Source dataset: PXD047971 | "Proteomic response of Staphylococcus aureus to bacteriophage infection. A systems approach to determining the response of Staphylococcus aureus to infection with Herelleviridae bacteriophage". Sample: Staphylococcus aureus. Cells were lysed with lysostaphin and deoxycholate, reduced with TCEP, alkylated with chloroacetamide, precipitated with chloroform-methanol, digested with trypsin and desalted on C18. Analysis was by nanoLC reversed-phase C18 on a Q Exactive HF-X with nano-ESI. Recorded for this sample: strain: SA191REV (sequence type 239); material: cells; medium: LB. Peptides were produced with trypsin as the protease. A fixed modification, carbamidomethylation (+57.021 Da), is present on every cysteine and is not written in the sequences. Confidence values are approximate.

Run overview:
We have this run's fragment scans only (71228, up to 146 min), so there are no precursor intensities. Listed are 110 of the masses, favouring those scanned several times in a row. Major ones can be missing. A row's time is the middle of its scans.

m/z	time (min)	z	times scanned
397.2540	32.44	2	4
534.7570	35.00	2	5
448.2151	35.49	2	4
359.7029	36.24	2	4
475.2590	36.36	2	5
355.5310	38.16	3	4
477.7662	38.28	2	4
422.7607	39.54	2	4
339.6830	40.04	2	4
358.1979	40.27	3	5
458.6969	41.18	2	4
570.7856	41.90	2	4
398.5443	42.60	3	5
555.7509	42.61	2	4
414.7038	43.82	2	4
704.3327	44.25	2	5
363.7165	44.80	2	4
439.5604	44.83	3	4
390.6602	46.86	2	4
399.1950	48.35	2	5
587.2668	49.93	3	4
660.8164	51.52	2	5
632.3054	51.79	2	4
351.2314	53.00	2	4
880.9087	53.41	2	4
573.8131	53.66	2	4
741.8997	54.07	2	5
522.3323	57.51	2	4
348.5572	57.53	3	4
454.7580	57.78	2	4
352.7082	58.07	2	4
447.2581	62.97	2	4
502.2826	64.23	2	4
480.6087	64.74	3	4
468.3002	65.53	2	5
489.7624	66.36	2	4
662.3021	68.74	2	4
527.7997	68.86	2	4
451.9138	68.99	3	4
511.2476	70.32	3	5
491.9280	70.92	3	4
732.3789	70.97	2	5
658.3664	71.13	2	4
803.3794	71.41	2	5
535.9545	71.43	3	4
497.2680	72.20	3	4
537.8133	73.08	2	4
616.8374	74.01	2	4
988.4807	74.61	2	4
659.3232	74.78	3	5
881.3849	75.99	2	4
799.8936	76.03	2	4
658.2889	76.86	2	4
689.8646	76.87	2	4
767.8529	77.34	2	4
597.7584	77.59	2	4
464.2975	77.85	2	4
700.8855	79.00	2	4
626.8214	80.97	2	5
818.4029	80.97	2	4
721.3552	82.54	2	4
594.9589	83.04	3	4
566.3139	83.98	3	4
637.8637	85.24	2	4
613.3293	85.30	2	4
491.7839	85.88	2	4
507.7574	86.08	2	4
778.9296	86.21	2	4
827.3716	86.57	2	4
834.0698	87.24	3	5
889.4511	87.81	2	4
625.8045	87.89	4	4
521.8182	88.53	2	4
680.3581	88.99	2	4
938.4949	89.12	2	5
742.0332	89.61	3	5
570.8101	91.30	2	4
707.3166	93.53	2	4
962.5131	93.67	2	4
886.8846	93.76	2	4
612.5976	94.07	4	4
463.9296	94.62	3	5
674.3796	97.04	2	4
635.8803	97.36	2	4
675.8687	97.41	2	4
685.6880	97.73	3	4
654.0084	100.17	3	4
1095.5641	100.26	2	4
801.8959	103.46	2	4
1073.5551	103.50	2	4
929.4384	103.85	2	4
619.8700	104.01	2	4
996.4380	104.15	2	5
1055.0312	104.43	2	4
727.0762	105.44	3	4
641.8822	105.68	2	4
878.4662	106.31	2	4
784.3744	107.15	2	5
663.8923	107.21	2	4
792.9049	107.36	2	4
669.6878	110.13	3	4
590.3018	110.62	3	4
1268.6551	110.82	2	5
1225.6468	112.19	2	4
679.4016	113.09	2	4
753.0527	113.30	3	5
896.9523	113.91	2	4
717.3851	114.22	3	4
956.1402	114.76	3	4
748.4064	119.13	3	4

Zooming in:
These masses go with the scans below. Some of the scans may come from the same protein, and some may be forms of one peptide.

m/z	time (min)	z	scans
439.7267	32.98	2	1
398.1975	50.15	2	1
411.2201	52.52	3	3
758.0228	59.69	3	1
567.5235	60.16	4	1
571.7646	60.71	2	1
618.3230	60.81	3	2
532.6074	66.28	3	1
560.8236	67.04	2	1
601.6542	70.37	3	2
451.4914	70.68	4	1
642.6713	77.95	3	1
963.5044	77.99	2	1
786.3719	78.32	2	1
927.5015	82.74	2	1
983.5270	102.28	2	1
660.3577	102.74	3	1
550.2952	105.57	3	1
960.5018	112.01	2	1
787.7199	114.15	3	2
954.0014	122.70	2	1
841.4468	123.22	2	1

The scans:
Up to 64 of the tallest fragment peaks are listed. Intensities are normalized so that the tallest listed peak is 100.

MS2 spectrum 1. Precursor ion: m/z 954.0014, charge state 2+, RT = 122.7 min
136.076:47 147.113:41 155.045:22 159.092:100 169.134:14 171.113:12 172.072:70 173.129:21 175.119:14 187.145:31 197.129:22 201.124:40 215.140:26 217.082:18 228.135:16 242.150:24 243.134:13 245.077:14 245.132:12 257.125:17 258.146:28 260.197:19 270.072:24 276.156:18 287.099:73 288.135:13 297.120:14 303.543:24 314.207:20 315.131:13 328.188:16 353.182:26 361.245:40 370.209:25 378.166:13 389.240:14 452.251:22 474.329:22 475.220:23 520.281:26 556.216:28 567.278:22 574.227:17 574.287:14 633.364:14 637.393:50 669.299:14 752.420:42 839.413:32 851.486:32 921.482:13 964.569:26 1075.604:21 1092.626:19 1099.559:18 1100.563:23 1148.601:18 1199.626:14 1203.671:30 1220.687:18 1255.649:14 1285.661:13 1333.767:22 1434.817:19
Best candidate: NGDWTLQQLVDYLTIK, high
Annotated peaks: 159.092 = imm(W), 287.099 = b3, 172.072 = b2, 637.393 = y5, 136.076 = imm(Y), 752.420 = y6, 147.113 = y1, 361.245 = y3, 851.486 = y7, 187.145 = internal TL-CO, 1203.671 = y10-NH3, 556.216 = b5-H2O, 215.140 = internal TL, 964.569 = y8, 370.209 = internal LQQ, 242.150 = internal LQ, 270.072 = b3-NH3, 197.129 = internal TL-H2O, 155.045 = b2-NH3, 1333.767 = y11, 474.329 = y4, 1075.604 = y9-NH3, 1092.626 = y9, 1434.817 = y12, 260.197 = y2, 1220.687 = y10, 574.227 = b5, 257.125 = internal QQ, 328.188 = internal LVD, 669.299 = b6-H2O, 288.135 = internal WT, 378.166 = internal VDY

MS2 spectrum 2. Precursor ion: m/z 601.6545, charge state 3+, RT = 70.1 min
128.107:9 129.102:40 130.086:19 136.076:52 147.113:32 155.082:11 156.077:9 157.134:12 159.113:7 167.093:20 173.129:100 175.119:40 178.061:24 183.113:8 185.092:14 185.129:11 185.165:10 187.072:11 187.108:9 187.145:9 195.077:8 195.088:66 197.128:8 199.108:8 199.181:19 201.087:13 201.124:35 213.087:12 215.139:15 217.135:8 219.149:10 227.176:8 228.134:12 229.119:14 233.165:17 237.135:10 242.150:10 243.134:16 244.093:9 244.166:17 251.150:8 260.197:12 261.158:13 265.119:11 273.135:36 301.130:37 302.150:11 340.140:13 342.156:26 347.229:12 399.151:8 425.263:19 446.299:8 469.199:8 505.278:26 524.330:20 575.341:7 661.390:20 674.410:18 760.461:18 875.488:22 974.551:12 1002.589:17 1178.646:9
Best candidate: GHFVSPGFVDVHVHLR, high
Annotated peaks: 195.088 = b2, 175.119 = y1, 342.156 = b3, 875.488 = y7, 167.093 = a2, 524.330 = y4, 661.390 = y5, 425.263 = y3, 760.461 = y6, 974.551 = y8, 302.150 = internal PGF, 1178.646 = y10

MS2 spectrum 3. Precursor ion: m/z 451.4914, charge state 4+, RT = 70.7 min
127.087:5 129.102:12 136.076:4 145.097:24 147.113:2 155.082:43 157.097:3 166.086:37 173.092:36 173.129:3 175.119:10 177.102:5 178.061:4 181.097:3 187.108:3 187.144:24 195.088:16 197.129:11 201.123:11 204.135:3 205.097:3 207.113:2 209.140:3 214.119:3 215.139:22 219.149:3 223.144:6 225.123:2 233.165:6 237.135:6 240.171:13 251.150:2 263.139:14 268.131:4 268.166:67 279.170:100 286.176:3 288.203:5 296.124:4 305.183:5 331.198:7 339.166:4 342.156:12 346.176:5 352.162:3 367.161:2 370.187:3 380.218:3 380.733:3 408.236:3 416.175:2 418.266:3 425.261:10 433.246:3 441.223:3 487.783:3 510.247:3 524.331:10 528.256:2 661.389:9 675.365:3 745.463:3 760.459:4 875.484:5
The same neutral mass as scan 2, in a different charge state. The peaks in common include scan 2's b2, b3, y1, y3, y4, y5, y6 and y7.
Best candidate: GHFVSPGFVDVHVHLR, high
Annotated peaks: 195.088 = b2, 342.156 = b3, 524.331 = y4, 425.261 = y3, 175.119 = y1, 661.389 = y5, 331.198 = y5++, 288.203 = y2, 875.484 = y7, 760.459 = y6, 510.247 = b5-H2O, 441.223 = b4, 380.733 = y6++, 408.236 = y3-NH3, 487.783 = y8++, 528.256 = b5

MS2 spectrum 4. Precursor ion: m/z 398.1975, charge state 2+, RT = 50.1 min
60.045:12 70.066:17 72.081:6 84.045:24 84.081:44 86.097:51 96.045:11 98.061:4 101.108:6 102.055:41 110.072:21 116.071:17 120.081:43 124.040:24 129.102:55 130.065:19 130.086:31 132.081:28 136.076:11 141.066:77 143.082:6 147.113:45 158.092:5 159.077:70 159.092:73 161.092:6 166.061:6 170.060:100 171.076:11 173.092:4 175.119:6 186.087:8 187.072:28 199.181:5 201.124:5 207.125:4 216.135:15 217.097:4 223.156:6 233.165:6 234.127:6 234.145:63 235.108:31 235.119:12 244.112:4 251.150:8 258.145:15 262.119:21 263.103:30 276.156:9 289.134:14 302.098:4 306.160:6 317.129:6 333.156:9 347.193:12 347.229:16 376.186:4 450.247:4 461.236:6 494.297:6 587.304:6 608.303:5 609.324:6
Best candidate: GEDFLSK, high
Annotated peaks: 159.077 = a2, 234.145 = y2, 129.102 = y1-H2O, 86.097 = imm(L/I), 147.113 = y1, 84.081 = imm(K-NH3), 120.081 = imm(F), 102.055 = imm(E), 130.086 = y1-NH3, 187.072 = b2, 84.045 = imm(E-H2O), 347.229 = y3, 216.135 = y2-H2O, 60.045 = imm(S), 609.324 = y5, 494.297 = y4, 101.108 = imm(K), 376.186 = internal DFL, 302.098 = b3

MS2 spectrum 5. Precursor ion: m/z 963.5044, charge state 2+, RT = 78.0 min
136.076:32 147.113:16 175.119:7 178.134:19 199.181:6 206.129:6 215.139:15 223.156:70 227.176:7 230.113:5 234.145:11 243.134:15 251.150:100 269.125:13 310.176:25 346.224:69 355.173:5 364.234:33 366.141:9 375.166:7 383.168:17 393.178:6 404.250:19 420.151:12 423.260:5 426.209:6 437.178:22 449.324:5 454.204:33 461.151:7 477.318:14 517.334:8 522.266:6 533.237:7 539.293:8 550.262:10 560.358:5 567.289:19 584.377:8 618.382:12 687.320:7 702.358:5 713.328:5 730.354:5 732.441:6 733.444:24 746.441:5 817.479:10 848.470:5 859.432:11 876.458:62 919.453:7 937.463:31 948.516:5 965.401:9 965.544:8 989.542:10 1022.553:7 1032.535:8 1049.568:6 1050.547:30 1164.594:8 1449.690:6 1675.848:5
Best candidate: HLLLTEDDIPGNNAIYK, high
Annotated peaks: 251.150 = b2, 223.156 = a2, 346.224 = b3-H2O, 876.458 = y8, 364.234 = b3, 454.204 = internal PGNNA, 136.076 = imm(Y), 937.463 = b8, 1050.547 = b9, 310.176 = y2, 567.289 = internal PGNNAI, 383.168 = internal PGNN, 147.113 = y1, 215.139 = internal LT, 477.318 = b4, 269.125 = internal PGN, 859.432 = y8-NH3, 989.542 = y9, 1032.535 = b9-H2O, 1022.553 = a9, 461.151 = internal TEDD, 919.453 = b8-H2O, 227.176 = internal LL, 199.181 = internal LL-CO, 1449.690 = y13, 423.260 = y3, 560.358 = b5-H2O, 1675.848 = y15, 449.324 = a4

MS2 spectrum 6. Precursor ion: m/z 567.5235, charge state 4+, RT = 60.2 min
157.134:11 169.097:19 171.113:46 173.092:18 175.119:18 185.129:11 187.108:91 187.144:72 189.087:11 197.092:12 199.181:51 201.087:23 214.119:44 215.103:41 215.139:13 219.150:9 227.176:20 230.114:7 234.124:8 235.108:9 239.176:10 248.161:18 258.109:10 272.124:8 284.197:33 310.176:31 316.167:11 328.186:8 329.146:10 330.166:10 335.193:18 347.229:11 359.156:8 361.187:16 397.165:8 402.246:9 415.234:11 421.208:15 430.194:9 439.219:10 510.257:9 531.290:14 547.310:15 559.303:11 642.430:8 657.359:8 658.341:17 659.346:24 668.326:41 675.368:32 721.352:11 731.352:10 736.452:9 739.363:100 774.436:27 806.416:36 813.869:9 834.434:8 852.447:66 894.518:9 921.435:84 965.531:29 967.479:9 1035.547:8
Best candidate: DVLLAEAAGCHYHVCHVSTK, fairly high
Annotated peaks: 187.108 = a2, 215.103 = b2, 310.176 = b3-H2O, 248.161 = y2, 335.193 = y3, 197.092 = b2-H2O, 731.352 = y6, 967.479 = y8, 813.869 = y14++, 328.186 = b3
Another precursor seems to contribute: VNFVQAEVTK (2+, m/z 567.81): 214.119 = b2, 347.229 = y3, 361.187 = b3, 547.310 = y5, 675.368 = y6, 774.436 = y7, 1035.547 = y9

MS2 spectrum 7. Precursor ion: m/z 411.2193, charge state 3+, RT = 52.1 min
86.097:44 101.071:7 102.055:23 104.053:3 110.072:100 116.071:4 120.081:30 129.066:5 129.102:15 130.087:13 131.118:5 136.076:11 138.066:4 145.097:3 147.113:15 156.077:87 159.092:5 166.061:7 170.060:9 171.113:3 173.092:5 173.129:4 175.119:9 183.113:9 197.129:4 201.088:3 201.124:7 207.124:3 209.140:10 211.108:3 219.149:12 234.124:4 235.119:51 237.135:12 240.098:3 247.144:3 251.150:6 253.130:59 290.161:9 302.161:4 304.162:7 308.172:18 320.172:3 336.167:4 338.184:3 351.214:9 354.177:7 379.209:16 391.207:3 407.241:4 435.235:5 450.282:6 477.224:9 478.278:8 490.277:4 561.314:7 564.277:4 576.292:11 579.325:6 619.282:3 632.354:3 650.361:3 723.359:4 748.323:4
Best candidate: AGIHVTAEVTPH, high
Annotated peaks: 110.072 = imm(H), 156.077 = y1, 253.130 = y2, 235.119 = y2-H2O, 86.097 = imm(L/I), 102.055 = imm(E), 308.172 = internal GIH, 379.209 = b4, 237.135 = internal HV, 209.140 = internal HV-CO, 183.113 = internal VT-H2O, 351.214 = a4, 478.278 = b5, 201.124 = internal VT, 561.314 = b6-H2O, 101.071 = a2, 354.177 = y3, 251.150 = internal IH, 450.282 = a5, 579.325 = b6, 129.066 = b2, 435.235 = y4-H2O, 173.092 = internal TA, 173.129 = internal VT-CO, 336.167 = y3-H2O, 138.066 = y1-H2O, 564.277 = y5-H2O, 407.241 = internal GIHV, 171.113 = internal GI, 145.097 = internal TA-CO, 201.088 = internal AE, 632.354 = b7-H2O, 338.184 = internal HVT, 650.361 = b7, 320.172 = internal HVT-H2O

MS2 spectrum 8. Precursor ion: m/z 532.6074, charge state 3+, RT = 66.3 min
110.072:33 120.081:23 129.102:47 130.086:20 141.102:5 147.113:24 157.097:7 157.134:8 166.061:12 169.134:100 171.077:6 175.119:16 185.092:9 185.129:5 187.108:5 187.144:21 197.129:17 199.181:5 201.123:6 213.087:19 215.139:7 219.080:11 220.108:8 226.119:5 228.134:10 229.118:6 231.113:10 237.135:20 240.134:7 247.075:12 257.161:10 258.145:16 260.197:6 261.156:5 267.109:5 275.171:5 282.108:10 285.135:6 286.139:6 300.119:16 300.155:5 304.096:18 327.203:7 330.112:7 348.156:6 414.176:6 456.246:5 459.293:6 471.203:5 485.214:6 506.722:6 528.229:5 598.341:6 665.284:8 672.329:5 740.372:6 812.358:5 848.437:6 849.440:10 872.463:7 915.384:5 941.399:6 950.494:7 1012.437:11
Best candidate: PVPDSVEHFEALQK, fairly high
Annotated peaks: 169.134 = a2, 129.102 = y1-H2O, 110.072 = imm(H), 147.113 = y1, 120.081 = imm(F), 130.086 = y1-NH3, 197.129 = b2, 258.145 = y2-NH3, 300.119 = internal PDS, 282.108 = internal PDS-H2O, 257.161 = y2-H2O, 665.284 = internal PDSVEH, 872.463 = y7, 485.214 = internal HFEA, 414.176 = internal EHF, 459.293 = y4, 348.156 = internal FEA, 275.171 = y2, 528.229 = internal PDSVE

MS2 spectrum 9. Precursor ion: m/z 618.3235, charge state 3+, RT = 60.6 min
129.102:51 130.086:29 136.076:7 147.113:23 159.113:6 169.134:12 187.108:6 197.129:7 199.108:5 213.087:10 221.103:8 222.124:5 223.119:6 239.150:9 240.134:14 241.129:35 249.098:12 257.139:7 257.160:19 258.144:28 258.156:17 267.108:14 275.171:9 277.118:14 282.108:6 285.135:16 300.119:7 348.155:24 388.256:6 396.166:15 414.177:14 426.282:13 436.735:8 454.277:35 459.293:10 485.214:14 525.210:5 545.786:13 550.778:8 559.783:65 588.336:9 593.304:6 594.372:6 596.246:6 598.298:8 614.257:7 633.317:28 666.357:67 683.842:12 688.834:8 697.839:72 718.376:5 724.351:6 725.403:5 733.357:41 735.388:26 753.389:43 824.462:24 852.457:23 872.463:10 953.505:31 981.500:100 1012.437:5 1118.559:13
Against scan 8, this peptide measures about 257.15 Da heavier. Recurring here: that scan's y1, y2, y4 and y7. Shifted by that mass: scan 8's b2 to 454.277 (b4 here).
Best candidate: TRPVPDSVEHFEALQK, high
Annotated peaks: 981.500 = b9, 697.839 = b12++, 666.357 = b6, 559.783 = b10++, 129.102 = y1-H2O, 753.389 = b7, 733.357 = b13++, 241.129 = b2-NH3, 454.277 = b4, 953.505 = a9, 130.086 = y1-NH3, 258.144 = y2-NH3, 633.317 = b11++, 824.462 = a8, 348.155 = internal FEA, 852.457 = b8, 147.113 = y1, 257.160 = y2-H2O, 258.156 = b2, 285.135 = internal HF, 396.166 = internal EHF-H2O, 485.214 = internal HFEA, 277.118 = internal FE, 267.108 = internal EH, 414.177 = internal EHF, 1118.559 = b10, 426.282 = a4, 249.098 = internal EH-H2O, 169.134 = internal PV-CO, 872.463 = y7, 459.293 = y4, 213.087 = internal PD, 275.171 = y2, 588.336 = y5, 550.778 = b10-H2O++, 436.735 = y7++, 688.834 = b12-H2O++, 257.139 = internal HF-CO, 300.119 = internal PDS, 197.129 = internal PV, 187.108 = internal SV, 724.351 = b13-H2O++, 388.256 = y3, 159.113 = internal SV-CO, 282.108 = internal PDS-H2O, 718.376 = y6-NH3

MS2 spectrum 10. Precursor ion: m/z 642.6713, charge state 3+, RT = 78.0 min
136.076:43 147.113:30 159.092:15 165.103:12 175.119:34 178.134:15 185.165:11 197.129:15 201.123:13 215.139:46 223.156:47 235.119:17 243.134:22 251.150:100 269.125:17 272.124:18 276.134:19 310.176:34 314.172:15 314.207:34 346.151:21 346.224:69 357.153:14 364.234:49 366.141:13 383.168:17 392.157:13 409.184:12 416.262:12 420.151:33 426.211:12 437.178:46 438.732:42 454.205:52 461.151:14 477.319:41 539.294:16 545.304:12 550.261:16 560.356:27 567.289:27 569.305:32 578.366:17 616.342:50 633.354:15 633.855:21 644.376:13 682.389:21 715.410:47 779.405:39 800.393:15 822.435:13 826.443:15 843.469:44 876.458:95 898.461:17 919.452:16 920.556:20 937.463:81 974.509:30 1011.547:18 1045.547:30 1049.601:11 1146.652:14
The same neutral mass as scan 5, at another charge and at about the same time. Recurring here: scan 5's b2, b3, b4, b8, y1, y2 and y8.
Best candidate: HLLLTEDDIPGNNAIYK, high
Annotated peaks: 251.150 = b2, 876.458 = y8, 937.463 = b8, 346.224 = b3-H2O, 454.205 = internal PGNNA, 364.234 = b3, 223.156 = a2, 215.139 = internal LT, 136.076 = imm(Y), 438.732 = y8++, 477.319 = b4, 779.405 = y7, 310.176 = y2, 147.113 = y1, 560.356 = b5-H2O, 567.289 = internal PGNNAI, 269.125 = internal PGN, 383.168 = internal PGNN, 578.366 = b5, 919.452 = b8-H2O, 197.129 = internal LT-H2O, 357.153 = internal GNNA, 461.151 = internal TEDD, 822.435 = b7

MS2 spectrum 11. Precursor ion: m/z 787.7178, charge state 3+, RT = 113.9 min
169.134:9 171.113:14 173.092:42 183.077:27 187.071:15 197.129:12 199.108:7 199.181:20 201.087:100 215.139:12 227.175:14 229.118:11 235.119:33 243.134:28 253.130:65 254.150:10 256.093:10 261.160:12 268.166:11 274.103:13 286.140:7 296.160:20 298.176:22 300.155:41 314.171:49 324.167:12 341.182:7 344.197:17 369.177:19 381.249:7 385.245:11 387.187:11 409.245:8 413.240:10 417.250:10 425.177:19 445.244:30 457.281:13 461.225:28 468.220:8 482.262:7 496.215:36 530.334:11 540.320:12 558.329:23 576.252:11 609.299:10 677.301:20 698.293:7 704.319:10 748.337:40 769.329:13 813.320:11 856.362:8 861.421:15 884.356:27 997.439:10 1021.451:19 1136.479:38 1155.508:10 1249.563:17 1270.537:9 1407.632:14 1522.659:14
Best candidate: EALLEGLLDGTIDCIATDHAPH, high
Annotated peaks: 201.087 = b2, 253.130 = y2, 314.171 = b3, 173.092 = a2, 300.155 = internal LEG, 748.337 = y7, 1136.479 = y10, 235.119 = y2-H2O, 243.134 = internal LE, 461.225 = y4, 183.077 = b2-H2O, 199.181 = internal LL-CO, 677.301 = y6, 296.160 = b3-H2O, 1021.451 = y9, 425.177 = internal ATDH, 1249.563 = y11, 861.421 = y8, 187.071 = internal EG, 1407.632 = y13, 171.113 = internal GL, 227.175 = internal LL, 1522.659 = y14, 274.103 = internal DGT, 215.139 = internal TI, 324.167 = y3, 197.129 = internal TI-H2O, 229.118 = internal LD, 576.252 = y5, 387.187 = internal LDGT, 413.240 = internal LLEG, 704.319 = y13++, 256.093 = internal DGT-H2O, 409.245 = b4-H2O, 286.140 = internal LDG

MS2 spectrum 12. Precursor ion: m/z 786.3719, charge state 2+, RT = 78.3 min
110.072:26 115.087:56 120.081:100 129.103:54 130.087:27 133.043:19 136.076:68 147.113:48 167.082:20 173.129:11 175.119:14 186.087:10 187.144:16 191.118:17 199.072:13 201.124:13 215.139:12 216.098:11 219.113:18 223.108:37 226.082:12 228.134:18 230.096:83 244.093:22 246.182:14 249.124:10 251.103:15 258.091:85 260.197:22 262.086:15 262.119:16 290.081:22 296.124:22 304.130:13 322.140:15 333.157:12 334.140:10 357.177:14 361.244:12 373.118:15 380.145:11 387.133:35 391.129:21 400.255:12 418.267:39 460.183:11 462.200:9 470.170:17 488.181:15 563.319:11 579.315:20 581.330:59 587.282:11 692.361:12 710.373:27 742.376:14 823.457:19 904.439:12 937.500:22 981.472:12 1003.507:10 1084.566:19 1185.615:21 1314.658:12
Best candidate: PCETFNLEYGTLK, high
Annotated peaks: 120.081 = imm(F), 258.091 = b2, 230.096 = a2, 136.076 = imm(Y), 581.330 = y5, 129.103 = y1-H2O, 147.113 = y1, 418.267 = y4, 387.133 = b3, 710.373 = y6, 130.087 = y1-NH3, 260.197 = y2, 290.081 = internal CE, 937.500 = y8, 1185.615 = y10, 391.129 = internal CET, 1084.566 = y9, 823.457 = y7, 133.043 = imm(C(cam)), 228.134 = internal NL, 470.170 = b4-H2O, 187.144 = internal TL-CO, 262.119 = internal FN, 373.118 = internal CET-H2O, 322.140 = internal YGT, 488.181 = b4, 262.086 = internal CE-CO, 357.177 = internal NLE, 304.130 = internal YGT-H2O, 361.244 = y3, 215.139 = internal TL, 400.255 = y4-H2O, 692.361 = y6-H2O, 1314.658 = y11, 460.183 = a4, 563.319 = y5-H2O, 249.124 = internal TF

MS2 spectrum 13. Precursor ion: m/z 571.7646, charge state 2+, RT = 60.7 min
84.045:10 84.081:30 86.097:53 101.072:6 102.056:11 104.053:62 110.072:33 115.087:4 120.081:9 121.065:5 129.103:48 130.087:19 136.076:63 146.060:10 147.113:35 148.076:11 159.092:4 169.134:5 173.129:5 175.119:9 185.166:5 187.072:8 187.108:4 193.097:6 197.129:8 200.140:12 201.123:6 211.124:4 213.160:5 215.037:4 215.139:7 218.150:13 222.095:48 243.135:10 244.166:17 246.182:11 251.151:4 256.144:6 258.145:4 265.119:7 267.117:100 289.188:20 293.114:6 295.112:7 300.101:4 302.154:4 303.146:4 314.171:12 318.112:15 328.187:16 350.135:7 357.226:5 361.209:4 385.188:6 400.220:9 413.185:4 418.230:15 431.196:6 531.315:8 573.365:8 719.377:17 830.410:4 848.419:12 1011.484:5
Best candidate: MYEGMIEAAK, high
Annotated peaks: 267.117 = a2, 136.076 = imm(Y), 104.053 = imm(M), 86.097 = imm(L/I), 129.103 = y1-H2O, 147.113 = y1, 84.081 = imm(K-NH3), 289.188 = y3, 130.087 = y1-NH3, 719.377 = y7, 318.112 = internal EGM, 418.230 = y4, 218.150 = y2, 314.171 = internal IEA, 200.140 = y2-H2O, 848.419 = y8, 102.056 = imm(E), 243.135 = internal IE, 84.045 = imm(E-H2O), 400.220 = y4-H2O, 531.315 = y5, 187.072 = internal EG, 215.139 = internal IE-CO, 265.119 = internal YE-CO, 295.112 = b2, 350.135 = internal YEG, 293.114 = internal YE, 431.196 = internal EGMI, 201.123 = y2-NH3, 1011.484 = y9, 302.154 = internal GMI, 300.101 = internal EGM-H2O, 830.410 = y8-H2O

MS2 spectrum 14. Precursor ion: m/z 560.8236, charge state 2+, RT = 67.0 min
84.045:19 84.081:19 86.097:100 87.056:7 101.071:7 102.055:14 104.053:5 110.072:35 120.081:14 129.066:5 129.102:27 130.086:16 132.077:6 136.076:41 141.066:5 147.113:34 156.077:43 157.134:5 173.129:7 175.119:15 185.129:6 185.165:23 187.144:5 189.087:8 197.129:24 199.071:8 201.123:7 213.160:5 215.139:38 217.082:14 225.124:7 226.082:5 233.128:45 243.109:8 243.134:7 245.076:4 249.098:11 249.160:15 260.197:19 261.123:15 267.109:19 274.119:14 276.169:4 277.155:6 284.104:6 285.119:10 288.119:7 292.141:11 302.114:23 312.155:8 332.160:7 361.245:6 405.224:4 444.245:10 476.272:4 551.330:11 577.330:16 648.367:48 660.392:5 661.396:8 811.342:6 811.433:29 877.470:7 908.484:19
Best candidate: VLPYASITTR, high
Annotated peaks: 86.097 = imm(L/I), 648.367 = y6, 136.076 = imm(Y), 811.433 = y7, 185.165 = a2, 908.484 = y8, 577.330 = y5, 175.119 = y1, 332.160 = internal PYA, 213.160 = b2, 276.169 = y2

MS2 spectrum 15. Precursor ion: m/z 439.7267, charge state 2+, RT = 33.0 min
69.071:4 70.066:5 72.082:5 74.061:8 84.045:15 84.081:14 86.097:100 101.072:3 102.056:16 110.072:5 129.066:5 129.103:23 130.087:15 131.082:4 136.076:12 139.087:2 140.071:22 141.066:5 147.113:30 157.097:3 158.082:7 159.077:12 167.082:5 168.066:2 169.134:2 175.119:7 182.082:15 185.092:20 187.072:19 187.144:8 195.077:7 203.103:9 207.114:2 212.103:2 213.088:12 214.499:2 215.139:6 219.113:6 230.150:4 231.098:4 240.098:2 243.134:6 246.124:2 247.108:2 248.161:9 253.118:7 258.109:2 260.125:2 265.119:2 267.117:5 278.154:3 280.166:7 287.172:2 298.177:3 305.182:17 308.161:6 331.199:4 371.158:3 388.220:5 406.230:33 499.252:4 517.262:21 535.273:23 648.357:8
Best candidate: ETIETGTK, high
Annotated peaks: 86.097 = imm(L/I), 406.230 = y4, 147.113 = y1, 535.273 = y5, 129.103 = y1-H2O, 517.262 = y5-H2O, 305.182 = y3, 102.056 = a1, 130.087 = y1-NH3, 84.045 = imm(E-H2O), 84.081 = imm(K-NH3), 159.077 = internal TG, 213.088 = b2-H2O, 203.103 = a2, 248.161 = y2, 187.144 = internal TI-CO, 648.357 = y6, 74.061 = imm(T), 243.134 = internal IE, 215.139 = internal TI, 141.066 = internal TG-H2O, 388.220 = y4-H2O, 231.098 = b2, 131.082 = internal TG-CO, 230.150 = y2-H2O, 287.172 = y3-H2O, 260.125 = internal TGT

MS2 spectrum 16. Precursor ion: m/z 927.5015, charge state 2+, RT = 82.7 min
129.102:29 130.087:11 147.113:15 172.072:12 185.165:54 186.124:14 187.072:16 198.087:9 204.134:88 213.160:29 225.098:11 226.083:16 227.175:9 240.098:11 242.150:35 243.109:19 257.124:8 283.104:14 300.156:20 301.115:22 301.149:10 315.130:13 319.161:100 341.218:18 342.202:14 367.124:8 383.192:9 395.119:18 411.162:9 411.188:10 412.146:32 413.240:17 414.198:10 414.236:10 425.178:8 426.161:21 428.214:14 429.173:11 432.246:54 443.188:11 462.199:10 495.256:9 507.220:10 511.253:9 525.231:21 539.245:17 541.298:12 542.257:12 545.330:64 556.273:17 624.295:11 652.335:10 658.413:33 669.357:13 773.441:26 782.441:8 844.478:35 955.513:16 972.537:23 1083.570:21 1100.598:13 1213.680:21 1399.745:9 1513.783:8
Best candidate: VLQNGELQQADILIDGK, high
Annotated peaks: 319.161 = y3, 204.134 = y2, 545.330 = y5, 185.165 = a2, 432.246 = y4, 242.150 = internal LQ, 844.478 = y8, 658.413 = y6, 213.160 = b2, 129.102 = y1-H2O, 773.441 = y7, 972.537 = y9, 301.115 = internal NGE, 1083.570 = y10-NH3, 1213.680 = y11, 300.156 = internal GEL, 243.109 = internal QN, 341.218 = b3, 413.240 = internal ADIL, 187.072 = internal GE, 955.513 = y9-NH3, 147.113 = y1, 428.214 = internal GELQ, 283.104 = internal NGE-H2O, 342.202 = internal DIL, 186.124 = y2-H2O, 1100.598 = y10, 315.130 = internal QAD, 172.072 = internal NG, 429.173 = internal QNGE, 443.188 = internal QQAD, 624.295 = b6-NH3, 130.087 = y1-NH3, 301.149 = y3-H2O, 414.236 = y4-H2O, 414.198 = internal NGEL, 1399.745 = y13, 227.175 = internal IL, 495.256 = b5-NH3, 1513.783 = y14, 257.124 = internal QQ

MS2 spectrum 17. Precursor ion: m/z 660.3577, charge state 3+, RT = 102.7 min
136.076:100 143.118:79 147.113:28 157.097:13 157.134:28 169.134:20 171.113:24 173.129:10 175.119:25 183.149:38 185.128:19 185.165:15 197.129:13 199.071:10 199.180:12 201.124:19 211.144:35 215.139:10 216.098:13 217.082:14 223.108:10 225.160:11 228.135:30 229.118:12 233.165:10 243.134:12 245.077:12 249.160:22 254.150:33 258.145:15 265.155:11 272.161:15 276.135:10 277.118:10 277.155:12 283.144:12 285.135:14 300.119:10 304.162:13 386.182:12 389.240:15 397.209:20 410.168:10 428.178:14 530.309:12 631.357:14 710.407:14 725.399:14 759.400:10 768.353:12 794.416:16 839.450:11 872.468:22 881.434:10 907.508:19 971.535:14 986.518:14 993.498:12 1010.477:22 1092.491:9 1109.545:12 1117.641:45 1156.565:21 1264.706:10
Best candidate: GIVGSETAFPLLYTHFVK, high
Annotated peaks: 136.076 = imm(Y), 143.118 = a2, 1117.641 = y9, 147.113 = y1, 171.113 = b2, 907.508 = y7, 794.416 = y6, 631.357 = y5, 725.399 = internal PLLYTH, 197.129 = y3++, 530.309 = y4, 386.182 = internal THF, 1264.706 = y10

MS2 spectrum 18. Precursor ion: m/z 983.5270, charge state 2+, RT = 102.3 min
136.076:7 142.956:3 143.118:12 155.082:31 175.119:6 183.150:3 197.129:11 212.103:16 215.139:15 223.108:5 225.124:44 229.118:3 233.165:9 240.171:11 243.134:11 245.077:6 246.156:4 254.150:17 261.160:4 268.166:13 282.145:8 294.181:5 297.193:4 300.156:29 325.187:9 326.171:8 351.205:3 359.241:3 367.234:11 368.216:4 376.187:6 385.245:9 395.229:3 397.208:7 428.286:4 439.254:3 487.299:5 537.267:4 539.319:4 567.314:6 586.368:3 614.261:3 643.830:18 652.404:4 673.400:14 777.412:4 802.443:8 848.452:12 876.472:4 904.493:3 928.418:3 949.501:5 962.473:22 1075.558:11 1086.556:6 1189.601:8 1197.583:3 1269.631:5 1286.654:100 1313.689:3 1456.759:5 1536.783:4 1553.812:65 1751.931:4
Best candidate: ELGIPGIPNICESVQIAR, high
Annotated peaks: 1286.654 = y11, 1553.812 = y14, 225.124 = b2-H2O, 155.082 = internal PG, 300.156 = b3, 962.473 = y8, 643.830 = y11++, 212.103 = internal PN, 215.139 = a2, 673.400 = y6, 268.166 = internal GIP, 1075.558 = y9, 243.134 = b2, 325.187 = internal IPN, 282.145 = b3-H2O, 802.443 = y7, 1189.601 = y10, 567.314 = b6, 175.119 = y1, 1456.759 = y13, 1269.631 = y11-NH3, 487.299 = y4, 777.412 = y14++, 539.319 = a6, 1536.783 = y14-NH3, 246.156 = y2, 614.261 = internal PNICE, 395.229 = b4-H2O, 586.368 = y5, 359.241 = y3

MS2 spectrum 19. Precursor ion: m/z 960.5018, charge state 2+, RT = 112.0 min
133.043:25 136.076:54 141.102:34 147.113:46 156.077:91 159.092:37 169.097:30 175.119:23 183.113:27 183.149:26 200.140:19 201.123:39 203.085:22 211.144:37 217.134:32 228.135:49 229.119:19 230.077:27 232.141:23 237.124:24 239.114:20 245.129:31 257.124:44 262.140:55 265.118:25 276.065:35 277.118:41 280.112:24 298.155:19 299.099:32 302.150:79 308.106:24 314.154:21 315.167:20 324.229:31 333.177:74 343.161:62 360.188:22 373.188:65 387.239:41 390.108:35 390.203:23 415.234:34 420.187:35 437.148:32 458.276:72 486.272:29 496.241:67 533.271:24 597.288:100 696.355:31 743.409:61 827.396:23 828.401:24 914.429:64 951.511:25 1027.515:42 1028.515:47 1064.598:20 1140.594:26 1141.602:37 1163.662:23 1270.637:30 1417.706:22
Best candidate: APFGIVGSETAFPLLYTH, fairly high
Annotated peaks: 156.077 = y1, 302.150 = internal PFG, 458.276 = a5, 373.188 = b4, 743.409 = y6, 136.076 = imm(Y), 257.124 = y2, 420.187 = y3, 415.234 = internal PFGI, 141.102 = a2, 324.229 = internal PLL, 169.097 = b2, 486.272 = b5, 533.271 = y4, 239.114 = y2-H2O, 298.155 = b3-H2O

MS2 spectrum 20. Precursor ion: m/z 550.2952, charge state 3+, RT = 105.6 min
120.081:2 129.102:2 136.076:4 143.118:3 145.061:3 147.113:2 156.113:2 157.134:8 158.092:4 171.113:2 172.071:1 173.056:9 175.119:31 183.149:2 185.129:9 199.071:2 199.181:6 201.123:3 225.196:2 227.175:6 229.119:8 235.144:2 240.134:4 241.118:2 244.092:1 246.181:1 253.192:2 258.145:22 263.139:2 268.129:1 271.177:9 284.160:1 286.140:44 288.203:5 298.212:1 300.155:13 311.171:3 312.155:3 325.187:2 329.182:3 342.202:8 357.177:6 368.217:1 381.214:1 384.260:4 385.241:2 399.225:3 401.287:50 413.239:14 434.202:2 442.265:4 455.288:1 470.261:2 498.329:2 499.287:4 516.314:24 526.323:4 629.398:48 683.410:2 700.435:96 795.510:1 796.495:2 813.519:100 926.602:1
Best candidate: VYGNPILTMVEGEVK, low
Annotated peaks: 136.076 = imm(Y), 235.144 = a2, 263.139 = b2, 147.113 = y1, 434.202 = b4, 129.102 = y1-H2O, 246.181 = y2
Another precursor seems to contribute: DGILAIDLLR (2+, m/z 549.83): 173.056 = b2, 175.119 = y1, 286.140 = b3, 288.203 = y2, 399.225 = b4, 401.287 = y3, 470.261 = b5, 516.314 = y4, 629.398 = y5, 700.435 = y6, 813.519 = y7, 926.602 = y8

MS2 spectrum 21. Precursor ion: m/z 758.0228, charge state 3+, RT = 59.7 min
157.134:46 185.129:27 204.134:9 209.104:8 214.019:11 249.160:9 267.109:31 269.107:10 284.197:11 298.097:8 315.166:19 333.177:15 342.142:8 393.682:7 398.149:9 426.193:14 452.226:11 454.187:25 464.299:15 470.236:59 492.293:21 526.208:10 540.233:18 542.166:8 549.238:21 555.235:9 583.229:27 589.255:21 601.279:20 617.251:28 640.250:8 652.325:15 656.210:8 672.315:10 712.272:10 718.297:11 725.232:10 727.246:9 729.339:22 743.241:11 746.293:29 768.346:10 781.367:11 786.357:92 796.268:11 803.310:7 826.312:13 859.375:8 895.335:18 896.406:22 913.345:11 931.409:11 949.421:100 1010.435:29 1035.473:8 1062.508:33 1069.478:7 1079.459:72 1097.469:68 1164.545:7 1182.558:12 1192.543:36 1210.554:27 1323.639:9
Best candidate: AIVAHCEDNSLIYGGAMHEGK, high
Annotated peaks: 949.421 = y9, 786.357 = y8, 1079.459 = b10-H2O, 1097.469 = b10, 470.236 = y4, 157.134 = a2, 1192.543 = b11-H2O, 1062.508 = y10, 267.109 = internal HE, 1010.435 = b9, 1210.554 = b11, 185.129 = b2, 729.339 = y7, 549.238 = b10++, 492.293 = b5, 601.279 = y5, 315.166 = y3-H2O, 540.233 = b10-H2O++, 464.299 = a5, 652.325 = b6, 333.177 = y3, 1182.558 = a11, 931.409 = y9-H2O, 452.226 = y4-H2O, 284.197 = b3, 781.367 = b7, 269.107 = internal MH, 768.346 = y8-H2O, 672.315 = y6, 398.149 = internal MHE, 204.134 = y2, 1323.639 = b12, 542.166 = internal HCED, 209.104 = internal AH, 298.097 = internal HC, 1035.473 = y19-H2O++, 1069.478 = a10, 393.682 = y8++

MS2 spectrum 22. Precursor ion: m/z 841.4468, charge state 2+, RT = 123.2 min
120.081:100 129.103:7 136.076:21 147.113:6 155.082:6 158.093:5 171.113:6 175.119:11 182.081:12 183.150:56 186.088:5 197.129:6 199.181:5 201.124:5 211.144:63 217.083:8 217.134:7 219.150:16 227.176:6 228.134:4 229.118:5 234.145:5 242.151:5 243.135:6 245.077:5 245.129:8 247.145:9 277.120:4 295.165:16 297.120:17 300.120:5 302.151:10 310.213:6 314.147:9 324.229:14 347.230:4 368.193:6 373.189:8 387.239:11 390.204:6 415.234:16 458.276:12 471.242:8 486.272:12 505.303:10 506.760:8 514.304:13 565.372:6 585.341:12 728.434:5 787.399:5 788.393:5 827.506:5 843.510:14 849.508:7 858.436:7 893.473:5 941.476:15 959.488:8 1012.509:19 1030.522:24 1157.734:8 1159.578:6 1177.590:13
Compared with scan 19, this peptide measures about 238.11 Da lighter. Recurring here: scan 19's b4 and b5. Moved by the same mass: scan 19's y3 to 182.081 (y1 here), y4 to 295.165 (y2 here), y6 to 505.303 (y4 here).
Best candidate: APFGIVGSETAFPLLY, high
Annotated peaks: 120.081 = imm(F), 1030.522 = b11, 136.076 = imm(Y), 1012.509 = b11-H2O, 295.165 = y2, 415.234 = internal PFGI, 941.476 = b10-H2O, 324.229 = internal PLL, 514.304 = internal PFGIV, 1177.590 = b12, 486.272 = b5, 182.081 = y1, 458.276 = a5, 585.341 = b6, 302.151 = internal PFG, 505.303 = y4, 959.488 = b10, 373.189 = b4, 858.436 = b9, 1159.578 = b12-H2O

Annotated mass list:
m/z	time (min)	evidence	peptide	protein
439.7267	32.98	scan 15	ETIETGTK	pyrC
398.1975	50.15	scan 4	GEDFLSK	pyrC
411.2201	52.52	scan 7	AGIHVTAEVTPH	pyrC
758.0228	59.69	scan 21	AIVAHCEDNSLIYGGAMHEGK	pyrC
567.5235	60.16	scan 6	DVLLAEAAGCHYHVCHVSTK	pyrC
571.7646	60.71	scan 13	MYEGMIEAAK	pyrC
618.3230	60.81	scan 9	TRPVPDSVEHFEALQK	pyrC
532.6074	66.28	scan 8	PVPDSVEHFEALQK	pyrC
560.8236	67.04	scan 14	VLPYASITTR	pyrC
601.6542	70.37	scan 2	GHFVSPGFVDVHVHLR	pyrC
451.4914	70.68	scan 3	GHFVSPGFVDVHVHLR	pyrC
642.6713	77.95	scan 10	HLLLTEDDIPGNNAIYK	pyrC
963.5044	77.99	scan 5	HLLLTEDDIPGNNAIYK	pyrC
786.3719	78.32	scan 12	PCETFNLEYGTLK	pyrC
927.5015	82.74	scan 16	VLQNGELQQADILIDGK	pyrC
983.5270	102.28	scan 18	ELGIPGIPNICESVQIAR	pyrC
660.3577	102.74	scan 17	GIVGSETAFPLLYTHFVK	pyrC
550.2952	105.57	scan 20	VYGNPILTMVEGEVK (uncertain)	pyrC, if the peptide is right
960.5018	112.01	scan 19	APFGIVGSETAFPLLYTH	pyrC
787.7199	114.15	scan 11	EALLEGLLDGTIDCIATDHAPH	pyrC
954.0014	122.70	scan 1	NGDWTLQQLVDYLTIK	pyrC
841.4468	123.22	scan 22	APFGIVGSETAFPLLY	pyrC

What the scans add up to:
- Scans 1, 2, 3, 4, 5, 6, 7, 8, 9, 10, 11, 12, 13, 14, 15, 16, 17, 18, 19, 21 and 22: 19 peptides of Dihydroorotase (pyrC, P65905). These scans cover residues 9-25, 47-62, 70-77, 93-108, 118-127, 160-169, 173-193, 197-234, 246-274, 286-307, 319-368 and 388-394 of its 424 residues. Scan 20 may belong here too.